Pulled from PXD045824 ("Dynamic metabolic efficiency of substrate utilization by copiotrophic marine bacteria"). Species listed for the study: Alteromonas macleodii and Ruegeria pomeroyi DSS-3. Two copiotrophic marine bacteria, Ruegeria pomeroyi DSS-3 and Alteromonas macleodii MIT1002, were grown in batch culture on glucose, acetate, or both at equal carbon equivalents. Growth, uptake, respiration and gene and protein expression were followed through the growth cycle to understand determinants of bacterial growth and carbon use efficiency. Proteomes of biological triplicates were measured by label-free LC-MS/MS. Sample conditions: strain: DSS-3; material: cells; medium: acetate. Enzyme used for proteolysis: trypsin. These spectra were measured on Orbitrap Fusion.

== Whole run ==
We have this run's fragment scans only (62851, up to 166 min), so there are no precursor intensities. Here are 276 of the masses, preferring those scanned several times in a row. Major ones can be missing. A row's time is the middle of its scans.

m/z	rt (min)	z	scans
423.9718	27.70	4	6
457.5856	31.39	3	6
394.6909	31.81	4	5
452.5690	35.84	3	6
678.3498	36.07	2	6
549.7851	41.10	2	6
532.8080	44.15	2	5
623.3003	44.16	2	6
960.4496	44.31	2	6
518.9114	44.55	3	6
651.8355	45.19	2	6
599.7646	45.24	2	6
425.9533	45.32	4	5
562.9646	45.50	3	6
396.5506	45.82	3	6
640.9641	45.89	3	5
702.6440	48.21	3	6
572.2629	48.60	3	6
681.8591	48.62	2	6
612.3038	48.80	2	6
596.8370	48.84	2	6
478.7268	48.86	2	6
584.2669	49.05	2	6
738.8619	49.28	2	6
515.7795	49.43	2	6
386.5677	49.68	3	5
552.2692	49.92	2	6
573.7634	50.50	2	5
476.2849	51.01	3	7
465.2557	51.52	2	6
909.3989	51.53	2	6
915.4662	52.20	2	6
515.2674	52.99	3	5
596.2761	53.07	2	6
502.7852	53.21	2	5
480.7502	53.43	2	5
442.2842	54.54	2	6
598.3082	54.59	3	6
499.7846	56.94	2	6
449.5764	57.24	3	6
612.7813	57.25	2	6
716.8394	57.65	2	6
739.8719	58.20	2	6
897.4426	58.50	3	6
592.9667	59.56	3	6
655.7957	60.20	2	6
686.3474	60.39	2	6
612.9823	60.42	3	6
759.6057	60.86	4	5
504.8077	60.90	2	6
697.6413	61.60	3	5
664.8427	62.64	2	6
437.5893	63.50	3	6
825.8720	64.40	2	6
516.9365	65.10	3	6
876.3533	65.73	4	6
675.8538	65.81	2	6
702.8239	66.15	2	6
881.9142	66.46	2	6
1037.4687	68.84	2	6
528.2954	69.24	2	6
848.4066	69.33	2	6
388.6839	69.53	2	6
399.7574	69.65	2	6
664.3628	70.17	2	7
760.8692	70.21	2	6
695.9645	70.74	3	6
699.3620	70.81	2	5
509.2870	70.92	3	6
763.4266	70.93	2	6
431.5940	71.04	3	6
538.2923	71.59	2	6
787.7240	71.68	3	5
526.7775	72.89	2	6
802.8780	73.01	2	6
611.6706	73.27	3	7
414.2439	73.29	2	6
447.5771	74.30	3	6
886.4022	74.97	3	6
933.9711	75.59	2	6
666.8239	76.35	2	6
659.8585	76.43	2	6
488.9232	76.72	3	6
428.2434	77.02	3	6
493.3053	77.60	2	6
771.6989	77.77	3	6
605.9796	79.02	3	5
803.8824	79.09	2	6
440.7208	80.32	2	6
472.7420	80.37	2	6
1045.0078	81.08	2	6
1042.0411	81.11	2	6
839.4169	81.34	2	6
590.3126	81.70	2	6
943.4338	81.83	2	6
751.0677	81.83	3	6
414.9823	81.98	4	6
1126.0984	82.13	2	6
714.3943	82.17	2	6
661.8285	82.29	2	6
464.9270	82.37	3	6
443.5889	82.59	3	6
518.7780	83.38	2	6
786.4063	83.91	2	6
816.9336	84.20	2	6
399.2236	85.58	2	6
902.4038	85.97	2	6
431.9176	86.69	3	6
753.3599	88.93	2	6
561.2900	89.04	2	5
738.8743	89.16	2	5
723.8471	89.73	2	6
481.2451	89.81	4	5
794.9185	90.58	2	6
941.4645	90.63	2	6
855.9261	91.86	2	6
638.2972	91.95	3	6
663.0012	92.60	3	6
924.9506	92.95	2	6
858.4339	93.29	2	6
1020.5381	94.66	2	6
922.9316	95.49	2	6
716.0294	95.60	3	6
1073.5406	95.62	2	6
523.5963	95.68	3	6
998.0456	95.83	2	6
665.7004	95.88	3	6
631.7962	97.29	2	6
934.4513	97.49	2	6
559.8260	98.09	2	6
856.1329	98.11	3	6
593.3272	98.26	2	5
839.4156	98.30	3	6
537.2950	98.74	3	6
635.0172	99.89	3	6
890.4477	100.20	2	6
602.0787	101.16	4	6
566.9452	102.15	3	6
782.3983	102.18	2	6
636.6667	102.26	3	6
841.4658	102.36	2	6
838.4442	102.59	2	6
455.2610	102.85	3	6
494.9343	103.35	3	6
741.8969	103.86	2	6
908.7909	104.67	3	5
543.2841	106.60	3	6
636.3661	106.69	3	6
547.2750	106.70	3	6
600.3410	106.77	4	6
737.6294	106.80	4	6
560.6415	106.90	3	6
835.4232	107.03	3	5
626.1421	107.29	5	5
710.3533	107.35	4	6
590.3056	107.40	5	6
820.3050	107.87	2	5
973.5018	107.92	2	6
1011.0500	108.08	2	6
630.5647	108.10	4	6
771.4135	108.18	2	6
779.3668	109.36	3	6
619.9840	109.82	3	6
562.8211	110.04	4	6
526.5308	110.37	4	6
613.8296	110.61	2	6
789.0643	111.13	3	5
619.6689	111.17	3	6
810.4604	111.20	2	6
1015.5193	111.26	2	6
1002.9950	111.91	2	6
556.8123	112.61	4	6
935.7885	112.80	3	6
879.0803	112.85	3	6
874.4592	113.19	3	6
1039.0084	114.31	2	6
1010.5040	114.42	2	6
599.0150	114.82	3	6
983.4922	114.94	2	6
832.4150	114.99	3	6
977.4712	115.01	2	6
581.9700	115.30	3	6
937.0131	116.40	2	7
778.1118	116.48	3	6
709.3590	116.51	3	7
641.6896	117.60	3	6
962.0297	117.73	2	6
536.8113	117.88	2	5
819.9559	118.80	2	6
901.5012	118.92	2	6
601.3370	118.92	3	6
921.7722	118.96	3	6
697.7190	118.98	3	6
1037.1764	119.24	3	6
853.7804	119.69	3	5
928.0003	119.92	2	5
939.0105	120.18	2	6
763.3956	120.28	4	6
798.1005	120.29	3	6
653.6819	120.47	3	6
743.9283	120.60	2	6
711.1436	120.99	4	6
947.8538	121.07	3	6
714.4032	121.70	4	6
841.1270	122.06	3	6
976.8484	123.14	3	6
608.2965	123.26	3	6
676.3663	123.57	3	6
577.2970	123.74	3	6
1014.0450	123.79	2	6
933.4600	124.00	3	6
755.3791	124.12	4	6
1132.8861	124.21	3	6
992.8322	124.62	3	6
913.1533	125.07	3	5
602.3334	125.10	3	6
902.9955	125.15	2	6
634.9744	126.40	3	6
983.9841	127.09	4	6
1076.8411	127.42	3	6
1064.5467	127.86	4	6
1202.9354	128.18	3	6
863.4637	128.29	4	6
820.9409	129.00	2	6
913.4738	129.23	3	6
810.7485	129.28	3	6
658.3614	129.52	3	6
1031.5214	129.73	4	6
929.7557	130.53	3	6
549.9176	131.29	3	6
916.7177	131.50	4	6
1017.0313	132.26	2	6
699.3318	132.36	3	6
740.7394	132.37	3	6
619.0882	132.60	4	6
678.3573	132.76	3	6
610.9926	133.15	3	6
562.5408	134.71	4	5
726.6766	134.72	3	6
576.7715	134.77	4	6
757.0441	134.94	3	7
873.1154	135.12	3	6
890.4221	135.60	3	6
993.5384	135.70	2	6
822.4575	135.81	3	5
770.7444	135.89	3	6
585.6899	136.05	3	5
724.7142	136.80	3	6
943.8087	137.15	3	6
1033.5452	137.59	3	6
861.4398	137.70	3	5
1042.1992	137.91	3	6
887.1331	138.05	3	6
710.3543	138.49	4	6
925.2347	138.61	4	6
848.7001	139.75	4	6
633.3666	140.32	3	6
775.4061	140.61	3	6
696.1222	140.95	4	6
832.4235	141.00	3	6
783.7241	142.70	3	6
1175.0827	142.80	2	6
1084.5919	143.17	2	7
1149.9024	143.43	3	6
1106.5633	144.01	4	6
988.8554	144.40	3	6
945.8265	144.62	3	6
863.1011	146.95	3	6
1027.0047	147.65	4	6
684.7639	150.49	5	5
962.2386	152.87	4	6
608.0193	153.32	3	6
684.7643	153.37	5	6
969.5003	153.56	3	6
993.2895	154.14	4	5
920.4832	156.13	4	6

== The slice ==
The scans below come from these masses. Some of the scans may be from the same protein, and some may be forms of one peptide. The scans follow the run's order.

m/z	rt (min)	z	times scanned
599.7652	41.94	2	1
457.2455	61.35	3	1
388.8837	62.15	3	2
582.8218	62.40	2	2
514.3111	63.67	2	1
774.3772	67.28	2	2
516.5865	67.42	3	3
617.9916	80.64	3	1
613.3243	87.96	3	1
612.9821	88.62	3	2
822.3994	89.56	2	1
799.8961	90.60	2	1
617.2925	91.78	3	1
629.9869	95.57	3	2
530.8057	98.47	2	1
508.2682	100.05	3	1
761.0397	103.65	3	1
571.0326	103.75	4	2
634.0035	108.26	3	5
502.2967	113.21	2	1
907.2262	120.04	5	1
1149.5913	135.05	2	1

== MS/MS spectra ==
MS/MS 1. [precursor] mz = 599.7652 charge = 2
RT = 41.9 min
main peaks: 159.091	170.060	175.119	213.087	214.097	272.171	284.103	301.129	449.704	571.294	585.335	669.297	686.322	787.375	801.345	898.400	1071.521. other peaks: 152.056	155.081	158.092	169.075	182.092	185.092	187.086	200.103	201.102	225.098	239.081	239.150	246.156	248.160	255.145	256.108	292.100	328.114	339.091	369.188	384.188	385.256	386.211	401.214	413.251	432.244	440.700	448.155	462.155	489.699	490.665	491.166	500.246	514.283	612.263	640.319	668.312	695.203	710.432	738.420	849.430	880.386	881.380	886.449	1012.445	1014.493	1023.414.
Labelled peaks: y1 = 175.12; y2 = 272.17; y3 = 386.21; y5 = 571.29; y6 = 686.32; y7 = 801.35; y8 = 898.40; y8^2 = 449.70; y9 = 1012.45; b2 = 301.13; y1-17 = 158.09; y2-17 = 255.15; y3-17 = 369.19; y6-18 = 668.31; y6-17 = 669.30; y8-18 = 880.39; y8-17 = 881.38; y8-18^2 = 440.70; b2-17 = 284.10; internal PD-28 = 185.09; internal PD = 213.09; internal PDD = 328.11; Imm-W = 159.09
Shortlist:
- WNPDDGQNPR (firm)
Protein: Succinate dehydrogenase iron-sulfur subunit (sdhB, Q5LXE7)

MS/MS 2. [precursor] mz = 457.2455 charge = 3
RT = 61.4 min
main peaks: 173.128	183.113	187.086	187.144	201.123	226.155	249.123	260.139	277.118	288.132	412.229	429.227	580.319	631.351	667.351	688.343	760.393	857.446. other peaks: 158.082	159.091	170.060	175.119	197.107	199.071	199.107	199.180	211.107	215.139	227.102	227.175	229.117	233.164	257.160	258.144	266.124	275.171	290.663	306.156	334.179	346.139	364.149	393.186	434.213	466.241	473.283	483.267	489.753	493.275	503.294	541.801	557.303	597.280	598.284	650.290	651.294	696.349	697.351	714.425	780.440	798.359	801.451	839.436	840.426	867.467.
Labelled peaks: y1 = 175.12; y4 = 503.29; y6 = 631.35; y7 = 760.39; y8 = 857.45; y8^2 = 429.23; y9^2 = 493.28; y10^2 = 541.80; b2 = 288.13; y5-17 = 557.30; y8-18 = 839.44; y8-17 = 840.43; a2 = 260.14; internal PE-28 = 199.11; internal PK = 226.16; internal PE = 227.10; Imm-W = 159.09
Shortlist:
- TWPKPEGATNLR (firm)
Protein: Succinate dehydrogenase iron-sulfur subunit (sdhB, Q5LXE7)
Further peaks fit a co-eluting peptide: EVFESLSPAHQK/3 at m/z 457.90, with b2 = 229.12; y2 = 275.17; y3 = 412.23; y4 = 483.27; y5 = 580.32; y6 = 667.35; y7 = 780.44; y8 = 867.47

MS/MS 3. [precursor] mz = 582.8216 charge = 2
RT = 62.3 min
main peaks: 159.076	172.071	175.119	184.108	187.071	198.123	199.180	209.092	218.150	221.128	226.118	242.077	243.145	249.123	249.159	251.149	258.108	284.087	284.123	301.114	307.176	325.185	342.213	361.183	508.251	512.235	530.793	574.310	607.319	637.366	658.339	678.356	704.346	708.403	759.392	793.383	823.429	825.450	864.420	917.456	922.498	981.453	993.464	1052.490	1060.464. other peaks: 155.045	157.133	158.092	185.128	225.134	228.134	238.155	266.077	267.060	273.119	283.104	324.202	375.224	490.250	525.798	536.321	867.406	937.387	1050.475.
Labelled peaks: y1 = 175.12; y4 = 536.32; y5 = 637.37; y6 = 708.40; y7 = 823.43; y8 = 922.50; y9^2 = 525.80; b2 = 243.15; b3 = 342.21; y1-17 = 158.09; b2-18 = 225.13; b2-17 = 226.12; b3-18 = 324.20; b3-17 = 325.19; b8-18 = 825.45; prec-17^2 = 574.31
Shortlist:
- NKVDATLTFR (firm)
Protein: Succinate dehydrogenase iron-sulfur subunit (sdhB, Q5LXE7)
Further peaks fit a co-eluting peptide: TFSATPADIDK/2 at m/z 583.29, with b2 = 249.12; y3 = 375.22; y4 = 490.25; y6 = 658.34; y7 = 759.39; y9 = 917.46

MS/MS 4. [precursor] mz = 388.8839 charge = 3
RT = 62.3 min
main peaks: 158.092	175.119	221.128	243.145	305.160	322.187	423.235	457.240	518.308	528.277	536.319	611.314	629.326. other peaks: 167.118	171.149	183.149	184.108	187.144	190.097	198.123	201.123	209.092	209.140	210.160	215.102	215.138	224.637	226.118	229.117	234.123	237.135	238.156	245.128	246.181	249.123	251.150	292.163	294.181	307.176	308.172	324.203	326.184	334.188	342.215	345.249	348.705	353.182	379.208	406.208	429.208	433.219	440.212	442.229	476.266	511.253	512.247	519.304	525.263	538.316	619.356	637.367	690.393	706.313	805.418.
The same neutral mass as scan 3, at another charge and at about the same time. Recurring here: scan 3's b2, b3, y1, y4 and y5.
Labelled peaks: y1 = 175.12; y2 = 322.19; y3 = 423.24; y4 = 536.32; y5 = 637.37; y8^3 = 308.17; b2 = 243.15; b3 = 342.22; b4 = 457.24; b5 = 528.28; b6 = 629.33; y1-17 = 158.09; y2-17 = 305.16; y3-17 = 406.21; y4-18 = 518.31; y5-18 = 619.36; y6-18 = 690.39; y7-18 = 805.42; b2-17 = 226.12; b3-18 = 324.20; b4-17 = 440.21; b5-17 = 511.25; b6-18 = 611.31; internal TL-28 = 187.14; internal VD = 215.10; internal TL = 215.14; internal TF-28 = 221.13; internal TF = 249.12
Shortlist:
- NKVDATLTFR (firm)
Protein: Succinate dehydrogenase iron-sulfur subunit (sdhB, Q5LXE7)

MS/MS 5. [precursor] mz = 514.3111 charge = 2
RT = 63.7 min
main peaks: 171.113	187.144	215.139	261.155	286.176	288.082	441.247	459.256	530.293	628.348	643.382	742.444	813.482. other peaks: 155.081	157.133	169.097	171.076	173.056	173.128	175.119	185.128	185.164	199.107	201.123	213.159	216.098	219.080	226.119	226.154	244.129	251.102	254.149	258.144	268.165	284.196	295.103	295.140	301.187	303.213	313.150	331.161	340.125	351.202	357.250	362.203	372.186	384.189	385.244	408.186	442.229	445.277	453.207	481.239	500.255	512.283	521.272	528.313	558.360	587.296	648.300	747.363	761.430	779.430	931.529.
Labelled peaks: y2 = 261.16; y3 = 362.20; y4 = 459.26; y5 = 530.29; y6 = 643.38; y7 = 742.44; y8 = 813.48; b2 = 215.14; b3 = 286.18; b4 = 385.24; y2-17 = 244.13; y4-18 = 441.25; y4-17 = 442.23; y5-18 = 512.28; b3-18 = 268.17; a2 = 187.14; a4 = 357.25; internal LA-28 = 157.13; internal AP = 169.10; internal AV = 171.11; internal LA = 185.13; internal VL-28 = 185.16; internal PT = 199.11; internal VL = 213.16; internal TN = 216.10; internal LAV = 284.20; internal PTN-18 = 295.14; internal PTN = 313.15; internal APTN = 384.19
Shortlist:
- TLAVLAPTNK (firm)
Protein: a variant or close relative of AAA family ATPase (KBY27_09960, A0A9Q3WBQ3)

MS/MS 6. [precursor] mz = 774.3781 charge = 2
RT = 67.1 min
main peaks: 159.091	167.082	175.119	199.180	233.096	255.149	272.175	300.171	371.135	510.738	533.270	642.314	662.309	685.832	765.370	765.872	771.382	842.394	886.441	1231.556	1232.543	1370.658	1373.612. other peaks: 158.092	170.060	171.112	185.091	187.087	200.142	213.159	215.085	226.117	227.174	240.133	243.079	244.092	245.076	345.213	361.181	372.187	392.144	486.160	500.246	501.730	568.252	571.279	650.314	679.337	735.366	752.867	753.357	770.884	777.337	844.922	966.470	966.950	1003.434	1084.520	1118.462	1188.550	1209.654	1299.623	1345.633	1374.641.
Labelled peaks: y1 = 175.12; y3 = 361.18; y5 = 533.27; y6 = 662.31; y7 = 777.34; y9^2 = 510.74; y10^2 = 568.25; b2 = 300.17; b7 = 886.44; y1-17 = 158.09; y9-17 = 1003.43; y9-18^2 = 501.73; y10-17 = 1118.46; y11-17 = 1231.56; a2 = 272.18; prec-18^2 = 765.37; internal II-28 = 199.18; internal II = 227.17; internal DE = 245.08; Imm-W = 159.09; prec-18^2 iso1 = 765.87
Shortlist:
- WIIDSRDEATGER (firm)
Protein: Succinate dehydrogenase iron-sulfur subunit (sdhB, Q5LXE7)

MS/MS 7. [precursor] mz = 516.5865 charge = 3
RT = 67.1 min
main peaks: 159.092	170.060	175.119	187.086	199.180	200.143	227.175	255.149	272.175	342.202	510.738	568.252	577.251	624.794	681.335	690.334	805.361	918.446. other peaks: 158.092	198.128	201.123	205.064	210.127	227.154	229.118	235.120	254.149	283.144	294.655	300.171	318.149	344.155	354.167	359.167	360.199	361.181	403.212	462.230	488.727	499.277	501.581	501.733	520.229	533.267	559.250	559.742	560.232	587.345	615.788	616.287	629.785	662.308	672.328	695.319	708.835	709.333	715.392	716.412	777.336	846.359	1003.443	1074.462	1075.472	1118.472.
The same neutral mass as scan 6, in a different charge state and at about the same time. Recurring here: scan 6's b2, y1, y3, y5, y6, y7, y9^2 and y10^2.
Labelled peaks: y1 = 175.12; y3 = 361.18; y4 = 462.23; y5 = 533.27; y6 = 662.31; y7 = 777.34; y9^2 = 510.74; y10^2 = 568.25; y11^2 = 624.79; y12^2 = 681.34; b2 = 300.17; y1-17 = 158.09; y3-17 = 344.16; y9-17 = 1003.44; y9-18^2 = 501.73; y10-17 = 1118.47; y10-18^2 = 559.25; y10-17^2 = 559.74; y11-18^2 = 615.79; y12-18^2 = 672.33; a2 = 272.18; internal ID-28 = 201.12; internal ID = 229.12; internal DSR = 359.17; Imm-W = 159.09
Shortlist:
- WIIDSRDEATGER (firm)
Protein: Succinate dehydrogenase iron-sulfur subunit (sdhB, Q5LXE7)
Further peaks fit a co-eluting peptide: ILDLGC(+57.02)GAGR/2 at m/z 516.27, with b2 = 227.18; b3 = 342.20; y4 = 360.20; y5 = 520.23; y6 = 577.25; y7 = 690.33; y8 = 805.36; y9 = 918.45

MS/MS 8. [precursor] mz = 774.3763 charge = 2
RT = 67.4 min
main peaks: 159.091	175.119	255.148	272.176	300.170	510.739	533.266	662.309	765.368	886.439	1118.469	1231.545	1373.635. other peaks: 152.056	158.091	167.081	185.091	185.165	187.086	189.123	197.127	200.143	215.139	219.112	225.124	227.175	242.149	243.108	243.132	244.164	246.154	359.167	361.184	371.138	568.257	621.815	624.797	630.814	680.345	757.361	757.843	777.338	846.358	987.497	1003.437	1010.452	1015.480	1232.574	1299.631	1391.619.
Same neutral mass as scan 7, in a different charge state and at about the same time. The peaks in common include scan 7's y1, y3, y5, y6, y7, y9^2, y10^2 and y11^2.
Labelled peaks: y1 = 175.12; y3 = 361.18; y5 = 533.27; y6 = 662.31; y7 = 777.34; y9^2 = 510.74; y10^2 = 568.26; y11^2 = 624.80; b2 = 300.17; b7 = 886.44; b8 = 1015.48; b12 = 1373.64; y1-17 = 158.09; y9-17 = 1003.44; y10-17 = 1118.47; y11-17 = 1231.55; a2 = 272.18; prec-18^2 = 765.37; internal II = 227.18; internal DSR = 359.17; Imm-W = 159.09
Shortlist:
- WIIDSRDEATGER (firm)
Protein: Succinate dehydrogenase iron-sulfur subunit (sdhB, Q5LXE7)

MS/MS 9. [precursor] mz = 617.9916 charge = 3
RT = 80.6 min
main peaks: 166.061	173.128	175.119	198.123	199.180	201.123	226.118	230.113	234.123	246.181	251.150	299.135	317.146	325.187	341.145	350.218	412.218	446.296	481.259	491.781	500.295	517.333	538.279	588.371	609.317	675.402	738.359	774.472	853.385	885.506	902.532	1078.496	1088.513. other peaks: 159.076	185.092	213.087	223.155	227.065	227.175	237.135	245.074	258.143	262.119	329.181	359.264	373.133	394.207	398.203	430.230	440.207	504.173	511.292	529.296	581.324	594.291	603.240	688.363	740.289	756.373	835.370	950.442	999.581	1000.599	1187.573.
Labelled peaks: y2 = 246.18; y3 = 359.26; y4 = 446.30; y5 = 517.33; y6 = 588.37; y7 = 675.40; y8 = 774.47; y9 = 902.53; y10 = 999.58; y10^2 = 500.30; b2 = 251.15; b3 = 350.22; b4 = 481.26; b5 = 538.28; b6 = 609.32; b7 = 738.36; b8 = 853.39; b9 = 950.44; b10 = 1078.50; y9-17 = 885.51; y10-17^2 = 491.78; b8-18 = 835.37; a2 = 223.16; a6 = 581.32; internal SA = 159.08; internal SI-28 = 173.13; internal DP-28 = 185.09; internal PQ-28 = 198.12; internal SI = 201.12; internal DP = 213.09; internal PQ = 226.12; internal SAA = 230.11; internal HV = 237.14; internal VSA = 258.14; internal SAAS = 317.15; internal PQV = 325.19; internal VSAA = 329.18; internal DPQ = 341.15; internal GAED = 373.13; internal PQVS = 412.22
Shortlist:
- LHVMGAEDPQVSAASIVK (firm)
Protein: AAA family ATPase (KBY27_09960, A0A9Q3WBQ3)

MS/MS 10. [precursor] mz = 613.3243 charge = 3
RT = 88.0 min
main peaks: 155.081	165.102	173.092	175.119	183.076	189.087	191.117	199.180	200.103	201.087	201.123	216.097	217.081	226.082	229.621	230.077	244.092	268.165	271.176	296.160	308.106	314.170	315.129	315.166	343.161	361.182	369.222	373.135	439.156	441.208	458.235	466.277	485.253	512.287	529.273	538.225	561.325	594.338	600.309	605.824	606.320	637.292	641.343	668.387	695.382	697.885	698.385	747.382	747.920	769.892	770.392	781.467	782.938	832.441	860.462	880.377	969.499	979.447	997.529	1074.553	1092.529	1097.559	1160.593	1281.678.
Labelled peaks: y6 = 512.29; y7 = 668.39; y8 = 781.47; y15^2 = 769.89; b3 = 200.10; y15^2 iso1 = 770.39
Shortlist:
- AAGVDLDDDALLRPPGGGK selected as M+1 (fair)
Protein: AAA family ATPase (KBY27_09960, A0A9Q3WBQ3), if the peptide is right

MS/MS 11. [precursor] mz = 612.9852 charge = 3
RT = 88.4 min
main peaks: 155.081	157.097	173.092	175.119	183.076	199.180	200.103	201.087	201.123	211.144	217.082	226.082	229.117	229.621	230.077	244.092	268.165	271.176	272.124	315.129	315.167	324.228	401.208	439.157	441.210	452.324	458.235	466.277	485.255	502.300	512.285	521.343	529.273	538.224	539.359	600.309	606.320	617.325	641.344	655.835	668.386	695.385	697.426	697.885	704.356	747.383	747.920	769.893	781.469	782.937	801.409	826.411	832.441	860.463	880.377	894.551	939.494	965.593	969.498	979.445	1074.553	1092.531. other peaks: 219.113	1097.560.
Labelled peaks: y6 = 512.29; y7 = 668.39; y8 = 781.47; y9 = 894.55; y10 = 965.59; y13^2 = 655.84; y15^2 = 769.89; b3 = 200.10
Shortlist:
- AAGVDLDDDALLRPPGGGK (good)
Protein: AAA family ATPase (KBY27_09960, A0A9Q3WBQ3)
Further peaks fit a co-eluting peptide: GGDIVGEHDVLFAAPGER/3 at m/z 613.64, with y1 = 175.12; b3 = 230.08; y4 = 458.24; y5 = 529.27; y6 = 600.31; y7 = 747.38; y8 = 860.46; b9 = 880.38; b10 = 979.45; y10 = 1074.55; b11 = 1092.53

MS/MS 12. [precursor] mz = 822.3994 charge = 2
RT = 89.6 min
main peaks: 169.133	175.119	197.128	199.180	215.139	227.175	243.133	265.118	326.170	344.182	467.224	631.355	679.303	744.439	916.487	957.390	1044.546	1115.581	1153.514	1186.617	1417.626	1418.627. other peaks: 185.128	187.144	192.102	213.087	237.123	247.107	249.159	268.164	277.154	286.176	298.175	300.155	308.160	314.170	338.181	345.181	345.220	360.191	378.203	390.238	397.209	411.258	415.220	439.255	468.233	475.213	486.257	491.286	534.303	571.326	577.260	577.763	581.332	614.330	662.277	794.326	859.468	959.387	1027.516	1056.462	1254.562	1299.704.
Labelled peaks: y1 = 175.12; y3 = 467.22; y5 = 679.30; y6 = 794.33; y7 = 957.39; y8 = 1056.46; y9 = 1153.51; y9^2 = 577.26; y10 = 1254.56; y11 = 1417.63; b2 = 227.18; b3 = 390.24; b4 = 491.29; y5-17 = 662.28; b9-18 = 1044.55; a2 = 199.18; internal PV-28 = 169.13; internal PV = 197.13; internal DP = 213.09; internal YT-28 = 237.12; internal YT-18 = 247.11; internal LY-28 = 249.16; internal YT = 265.12; internal LY = 277.15; internal TPV = 298.18; internal PVY = 360.19; internal LYT = 378.20; y9^2 iso1 = 577.76; y11 iso1 = 1418.63
Shortlist:
- ILYTPVYDPDYER (firm)
Protein: AAA family ATPase (KBY27_09960, A0A9Q3WBQ3)
Further peaks fit a co-eluting peptide: LETLAAQGDLPPVYR/2 at m/z 821.94, with b2 = 243.13; y2 = 338.18; b3 = 344.18; y4 = 534.30; y5 = 631.36; y6 = 744.44; y7 = 859.47; y8 = 916.49; y10 = 1115.58; y11 = 1186.62; y12 = 1299.70

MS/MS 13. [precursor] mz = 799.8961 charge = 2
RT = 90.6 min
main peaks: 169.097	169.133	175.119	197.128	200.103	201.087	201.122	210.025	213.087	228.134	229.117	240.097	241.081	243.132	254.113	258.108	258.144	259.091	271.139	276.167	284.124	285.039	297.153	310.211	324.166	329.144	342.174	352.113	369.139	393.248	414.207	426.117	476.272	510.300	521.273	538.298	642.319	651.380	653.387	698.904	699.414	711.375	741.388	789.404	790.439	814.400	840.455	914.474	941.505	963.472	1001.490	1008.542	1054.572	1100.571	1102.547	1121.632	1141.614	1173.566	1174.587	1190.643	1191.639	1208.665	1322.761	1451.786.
Labelled peaks: b2 = 200.10; b3 = 271.14; b4 = 342.17; b6 = 538.30; b7 = 651.38; y2-18 = 201.09; y3-18 = 329.14; b3-17 = 254.11; b4-18 = 324.17; b6-17 = 521.27; a6 = 510.30
Shortlist:
- QAAAPVLTLEEEQEA (good)
Protein: AAA family ATPase (KBY27_09960, A0A9Q3WBQ3)
Further peaks fit a co-eluting peptide: LDVQSLTVVPPGDTR/2 at m/z 798.93, with y1 = 175.12; b2 = 229.12; y2 = 276.17; y6 = 642.32; y7 = 741.39; y8 = 840.46; y9 = 941.51; y11 = 1141.61

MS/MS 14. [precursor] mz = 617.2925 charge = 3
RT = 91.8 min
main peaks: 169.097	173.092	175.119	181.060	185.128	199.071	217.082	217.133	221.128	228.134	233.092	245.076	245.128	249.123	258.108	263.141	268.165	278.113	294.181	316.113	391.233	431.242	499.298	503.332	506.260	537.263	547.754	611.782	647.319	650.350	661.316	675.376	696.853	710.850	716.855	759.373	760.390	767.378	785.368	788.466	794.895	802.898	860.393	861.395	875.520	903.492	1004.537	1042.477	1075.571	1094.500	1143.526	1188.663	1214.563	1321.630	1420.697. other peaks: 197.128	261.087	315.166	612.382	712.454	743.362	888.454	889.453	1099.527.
Labelled peaks: y2 = 294.18; y3 = 391.23; y4 = 506.26; y12^2 = 716.86; y13^2 = 767.38; y14^2 = 802.90; b2 = 245.08; b3 = 316.11; b11 = 1214.56; y9-17^2 = 537.26; a2 = 217.08
Shortlist:
- DEATGERLDNLEDPFK selected as M+1 (good)
Protein: Succinate dehydrogenase iron-sulfur subunit (sdhB, Q5LXE7)

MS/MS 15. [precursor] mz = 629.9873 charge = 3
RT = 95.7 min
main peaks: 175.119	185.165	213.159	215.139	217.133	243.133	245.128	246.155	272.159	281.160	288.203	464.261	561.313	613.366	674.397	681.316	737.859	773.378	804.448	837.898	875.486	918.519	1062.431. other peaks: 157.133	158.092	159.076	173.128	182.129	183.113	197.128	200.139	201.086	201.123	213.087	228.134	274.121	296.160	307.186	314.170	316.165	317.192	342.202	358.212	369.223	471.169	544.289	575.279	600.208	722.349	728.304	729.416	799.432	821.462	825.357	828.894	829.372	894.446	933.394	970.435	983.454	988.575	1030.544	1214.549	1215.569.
Labelled peaks: y1 = 175.12; y2 = 246.16; y3 = 317.19; y4 = 464.26; y5 = 561.31; y5^2 = 281.16; y6 = 674.40; y7 = 821.46; y8 = 918.52; b2 = 243.13; b8 = 970.44; b10 = 1214.55; y1-17 = 158.09; y5-17 = 544.29; a2 = 215.14; internal PFA = 316.17; internal PFI = 358.21; internal PDEE = 471.17
Shortlist:
- IEKPDEEEPFIPFAAR (firm)
Protein: AAA family ATPase (KBY27_09960, A0A9Q3WBQ3)

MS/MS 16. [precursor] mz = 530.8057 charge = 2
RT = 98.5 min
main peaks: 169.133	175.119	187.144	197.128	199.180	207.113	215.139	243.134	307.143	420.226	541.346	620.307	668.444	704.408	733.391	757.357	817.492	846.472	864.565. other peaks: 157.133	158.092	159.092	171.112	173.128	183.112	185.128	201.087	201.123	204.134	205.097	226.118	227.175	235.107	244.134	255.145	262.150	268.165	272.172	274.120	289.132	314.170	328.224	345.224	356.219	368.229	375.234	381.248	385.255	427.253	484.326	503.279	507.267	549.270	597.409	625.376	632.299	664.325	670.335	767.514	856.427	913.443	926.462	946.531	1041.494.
Labelled peaks: y2 = 307.14; y3 = 420.23; y4 = 549.27; y5 = 620.31; y6 = 733.39; y7 = 846.47; b2 = 215.14; b3 = 328.22; y2-18 = 289.13; b2-18 = 197.13; a2 = 187.14; internal LA-28 = 157.13; internal LA = 185.13; internal LL-28 = 199.18; internal AE = 201.09; internal LL = 227.18; internal LC(+57.02) = 274.12; internal LAE = 314.17; internal LLAE = 427.25
Shortlist:
- TLLLAELC(+57.02)K (firm)
Protein: AAA family ATPase (KBY27_09960, A0A9Q3WBQ3)
Further peaks fit a co-eluting peptide: LELYGVPIR/2 at m/z 530.31, with y1 = 175.12; b2 = 243.13; b3 = 356.22; y3 = 385.26; y4 = 484.33; y5 = 541.35; y6 = 704.41; y7 = 817.49; y8 = 946.53

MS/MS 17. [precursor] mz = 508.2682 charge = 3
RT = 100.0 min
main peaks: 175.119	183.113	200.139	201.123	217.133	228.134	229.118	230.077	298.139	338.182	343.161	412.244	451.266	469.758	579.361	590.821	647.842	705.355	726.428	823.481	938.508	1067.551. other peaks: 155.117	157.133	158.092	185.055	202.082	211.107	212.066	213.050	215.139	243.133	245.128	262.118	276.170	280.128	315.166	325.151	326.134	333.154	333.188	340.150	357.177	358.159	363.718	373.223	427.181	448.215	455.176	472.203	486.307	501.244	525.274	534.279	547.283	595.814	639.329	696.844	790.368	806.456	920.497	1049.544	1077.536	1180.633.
Labelled peaks: y1 = 175.12; y2 = 338.18; y3 = 451.27; y4 = 579.36; y5 = 726.43; y5^2 = 363.72; y6 = 823.48; y6^2 = 412.24; y7 = 938.51; y7^2 = 469.76; y8 = 1067.55; y8^2 = 534.28; y9 = 1180.63; y9^2 = 590.82; y10^2 = 647.84; y11^2 = 705.36; b2 = 229.12; b3 = 343.16; y1-17 = 158.09; y6-17 = 806.46; y7-18 = 920.50; y8-18 = 1049.54; y8-18^2 = 525.27; y10-17^2 = 639.33; y11-17^2 = 696.84; b2-18 = 211.11; b3-18 = 325.15; b3-17 = 326.13; a2 = 201.12; a3 = 315.17; internal NL-28 = 200.14; internal DN-28 = 202.08; internal LE-28 = 215.14; internal PF-28 = 217.13; internal NL = 228.13; internal DN = 230.08; internal LE = 243.13; internal PF = 245.13; internal FK = 276.17; internal LED-18 = 340.15; internal NLE = 357.18; internal LED = 358.16; internal PFK = 373.22; internal DNLE = 472.20; internal PFKL = 486.31
Shortlist:
- LDNLEDPFKLYR (firm)
Protein: Succinate dehydrogenase iron-sulfur subunit (sdhB, Q5LXE7)

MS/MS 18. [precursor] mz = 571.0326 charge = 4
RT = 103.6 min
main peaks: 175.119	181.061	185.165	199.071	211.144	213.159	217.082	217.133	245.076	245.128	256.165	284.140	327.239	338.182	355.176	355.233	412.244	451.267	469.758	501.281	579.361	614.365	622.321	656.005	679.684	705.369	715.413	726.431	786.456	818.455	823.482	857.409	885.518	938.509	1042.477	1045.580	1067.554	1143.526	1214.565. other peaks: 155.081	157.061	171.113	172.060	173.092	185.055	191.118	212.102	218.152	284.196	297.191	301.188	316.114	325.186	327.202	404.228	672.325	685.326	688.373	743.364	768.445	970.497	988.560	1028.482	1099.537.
Relative to scan 17, this peptide measures about 758.32 Da heavier. Shared peaks include that scan's y3, y4, y5, y6, y6^2, y7, y7^2 and y8.
Labelled peaks: y1 = 175.12; y2 = 338.18; y3 = 451.27; y4 = 579.36; y5 = 726.43; y6 = 823.48; y6^2 = 412.24; y7 = 938.51; y7^2 = 469.76; y8 = 1067.55; y15^3 = 622.32; y16^3 = 656.01; y17^3 = 679.68; b2 = 245.08; b3 = 316.11; b11 = 1214.57; a2 = 217.08; internal AT-18 = 155.08; internal AT = 173.09; internal PF-28 = 217.13; internal PF = 245.13
Shortlist:
- DEATGERLDNLEDPFKLYR (firm)
Protein: Succinate dehydrogenase iron-sulfur subunit (sdhB, Q5LXE7)

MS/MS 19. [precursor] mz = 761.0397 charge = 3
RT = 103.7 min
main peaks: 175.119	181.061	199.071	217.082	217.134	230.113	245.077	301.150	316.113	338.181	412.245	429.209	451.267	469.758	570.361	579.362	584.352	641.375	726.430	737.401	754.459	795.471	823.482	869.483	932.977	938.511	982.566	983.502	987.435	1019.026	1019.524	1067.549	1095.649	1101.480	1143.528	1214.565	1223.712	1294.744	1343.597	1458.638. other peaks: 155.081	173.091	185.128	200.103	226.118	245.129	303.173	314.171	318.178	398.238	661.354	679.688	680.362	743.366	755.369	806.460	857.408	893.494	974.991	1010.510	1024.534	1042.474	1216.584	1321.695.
Same neutral mass as scan 18, in a different charge state and at about the same time. The peaks in common include that scan's y4, y5, y6, y6^2, y7, y7^2, y8 and y17^3.
Labelled peaks: y1 = 175.12; y2 = 338.18; y3 = 451.27; y4 = 579.36; y5 = 726.43; y6 = 823.48; y6^2 = 412.25; y7 = 938.51; y7^2 = 469.76; y8 = 1067.55; y15^2 = 932.98; y16^2 = 983.50; y17^2 = 1019.03; y17^3 = 679.69; b2 = 245.08; b3 = 316.11; b9 = 987.44; b10 = 1101.48; b11 = 1214.57; b12 = 1343.60; b13 = 1458.64; y6-17 = 806.46; y16-17^2 = 974.99; y17-17^2 = 1010.51; a2 = 217.08; prec-17^3 = 755.37; internal AT-18 = 155.08; internal AT = 173.09; internal PF-28 = 217.13; internal ATG = 230.11; internal PF = 245.13; y17^2 iso1 = 1019.52
Shortlist:
- DEATGERLDNLEDPFKLYR (firm)
Protein: Succinate dehydrogenase iron-sulfur subunit (sdhB, Q5LXE7)

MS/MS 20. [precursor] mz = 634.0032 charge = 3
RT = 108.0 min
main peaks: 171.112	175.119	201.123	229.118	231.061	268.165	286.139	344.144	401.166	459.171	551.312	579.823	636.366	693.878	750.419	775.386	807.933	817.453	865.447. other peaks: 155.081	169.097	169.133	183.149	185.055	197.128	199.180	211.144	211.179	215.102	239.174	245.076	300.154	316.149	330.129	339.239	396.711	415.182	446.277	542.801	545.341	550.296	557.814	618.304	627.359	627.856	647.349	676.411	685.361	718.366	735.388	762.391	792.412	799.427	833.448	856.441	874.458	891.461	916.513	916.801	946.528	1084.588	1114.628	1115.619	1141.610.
Labelled peaks: none made
Shortlist: not identified

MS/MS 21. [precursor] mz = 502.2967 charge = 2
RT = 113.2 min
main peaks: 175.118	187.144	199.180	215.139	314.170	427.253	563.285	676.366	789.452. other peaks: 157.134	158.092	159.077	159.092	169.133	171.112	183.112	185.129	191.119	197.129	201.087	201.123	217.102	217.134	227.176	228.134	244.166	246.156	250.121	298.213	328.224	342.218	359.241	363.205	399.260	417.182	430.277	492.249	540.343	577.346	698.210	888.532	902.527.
Compared with scan 16, this peptide measures about 57.02 Da lighter. Shared peaks include that scan's b2 and b3. Moved by the same mass: scan 16's y2 to 250.12, y3 to 363.21, y4 to 492.25, y5 to 563.29, y6 to 676.37.
Labelled peaks: y2 = 250.12; y3 = 363.21; y4 = 492.25; y5 = 563.29; y6 = 676.37; y7 = 789.45; y8 = 902.53; b2 = 215.14; b3 = 328.22; b2-18 = 197.13; a2 = 187.14; internal LA-28 = 157.13; internal LA = 185.13; internal LL-28 = 199.18; internal AE = 201.09; internal LC = 217.10; internal LL = 227.18; internal LLA = 298.21; internal LAE = 314.17; internal AELC = 417.18; internal LLAE = 427.25
Shortlist:
- TLLLAELCK (firm)
Protein: AAA family ATPase (KBY27_09960, A0A9Q3WBQ3)

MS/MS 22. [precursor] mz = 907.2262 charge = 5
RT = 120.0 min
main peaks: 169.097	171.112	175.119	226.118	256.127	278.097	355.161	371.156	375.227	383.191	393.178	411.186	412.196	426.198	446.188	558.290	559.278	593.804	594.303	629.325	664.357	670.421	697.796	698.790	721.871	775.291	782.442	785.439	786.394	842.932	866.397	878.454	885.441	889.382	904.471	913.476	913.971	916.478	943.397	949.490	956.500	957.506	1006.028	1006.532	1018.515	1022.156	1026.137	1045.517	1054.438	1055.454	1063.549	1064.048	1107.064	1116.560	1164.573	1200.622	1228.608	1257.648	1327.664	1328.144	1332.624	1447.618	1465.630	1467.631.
Labelled peaks: none made
Shortlist: not identified

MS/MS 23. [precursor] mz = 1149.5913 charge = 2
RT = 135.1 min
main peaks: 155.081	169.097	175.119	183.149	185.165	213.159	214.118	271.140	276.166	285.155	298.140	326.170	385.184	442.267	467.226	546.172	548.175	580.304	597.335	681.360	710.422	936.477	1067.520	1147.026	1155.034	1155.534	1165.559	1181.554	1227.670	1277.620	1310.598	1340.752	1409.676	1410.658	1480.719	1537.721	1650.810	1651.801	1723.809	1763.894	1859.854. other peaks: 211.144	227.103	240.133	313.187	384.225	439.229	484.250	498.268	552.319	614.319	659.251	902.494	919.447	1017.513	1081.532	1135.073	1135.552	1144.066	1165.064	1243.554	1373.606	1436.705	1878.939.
Labelled peaks: none made
Shortlist: unknown

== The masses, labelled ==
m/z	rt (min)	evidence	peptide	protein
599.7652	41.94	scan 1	WNPDDGQNPR	sdhB
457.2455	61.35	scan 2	TWPKPEGATNLR	sdhB
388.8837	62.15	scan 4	NKVDATLTFR	sdhB
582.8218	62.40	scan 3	NKVDATLTFR	sdhB
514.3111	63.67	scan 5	TLAVLAPTNK	a variant or close relative of AAA family ATPase (A0A9Q3WBQ3)
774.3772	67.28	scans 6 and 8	WIIDSRDEATGER	sdhB
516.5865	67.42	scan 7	WIIDSRDEATGER	sdhB
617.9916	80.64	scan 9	LHVMGAEDPQVSAASIVK	AAA family ATPase (A0A9Q3WBQ3)
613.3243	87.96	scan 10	AAGVDLDDDALLRPPGGGK selected as M+1 (uncertain)	AAA family ATPase (A0A9Q3WBQ3), if the peptide is right
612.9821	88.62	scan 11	AAGVDLDDDALLRPPGGGK	AAA family ATPase (A0A9Q3WBQ3)
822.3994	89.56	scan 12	ILYTPVYDPDYER	AAA family ATPase (A0A9Q3WBQ3)
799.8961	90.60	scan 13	QAAAPVLTLEEEQEA	AAA family ATPase (A0A9Q3WBQ3)
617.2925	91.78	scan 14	DEATGERLDNLEDPFK selected as M+1	sdhB
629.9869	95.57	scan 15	IEKPDEEEPFIPFAAR	AAA family ATPase (A0A9Q3WBQ3)
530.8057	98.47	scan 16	TLLLAELC(+57.02)K	AAA family ATPase (A0A9Q3WBQ3)
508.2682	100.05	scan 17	LDNLEDPFKLYR	sdhB
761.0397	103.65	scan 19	DEATGERLDNLEDPFKLYR	sdhB
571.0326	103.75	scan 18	DEATGERLDNLEDPFKLYR	sdhB
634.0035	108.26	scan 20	unknown	-
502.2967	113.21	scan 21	TLLLAELCK	AAA family ATPase (A0A9Q3WBQ3)
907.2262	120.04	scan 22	unknown	-
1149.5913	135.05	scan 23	unknown	-

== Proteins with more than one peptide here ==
- Scans 1, 2, 3, 4, 6, 7, 8, 14, 17, 18 and 19: 7 peptides of Succinate dehydrogenase iron-sulfur subunit (sdhB, Q5LXE7). These scans cover residues 17-28, 35-44, 68-77 and 202-226 of its 259 residues.
- Scans 5, 9, 11, 12, 13, 15, 16 and 21: 7 peptides of AAA family ATPase (KBY27_09960, A0A9Q3WBQ3) or of its close relatives. Scan 10 may belong here too.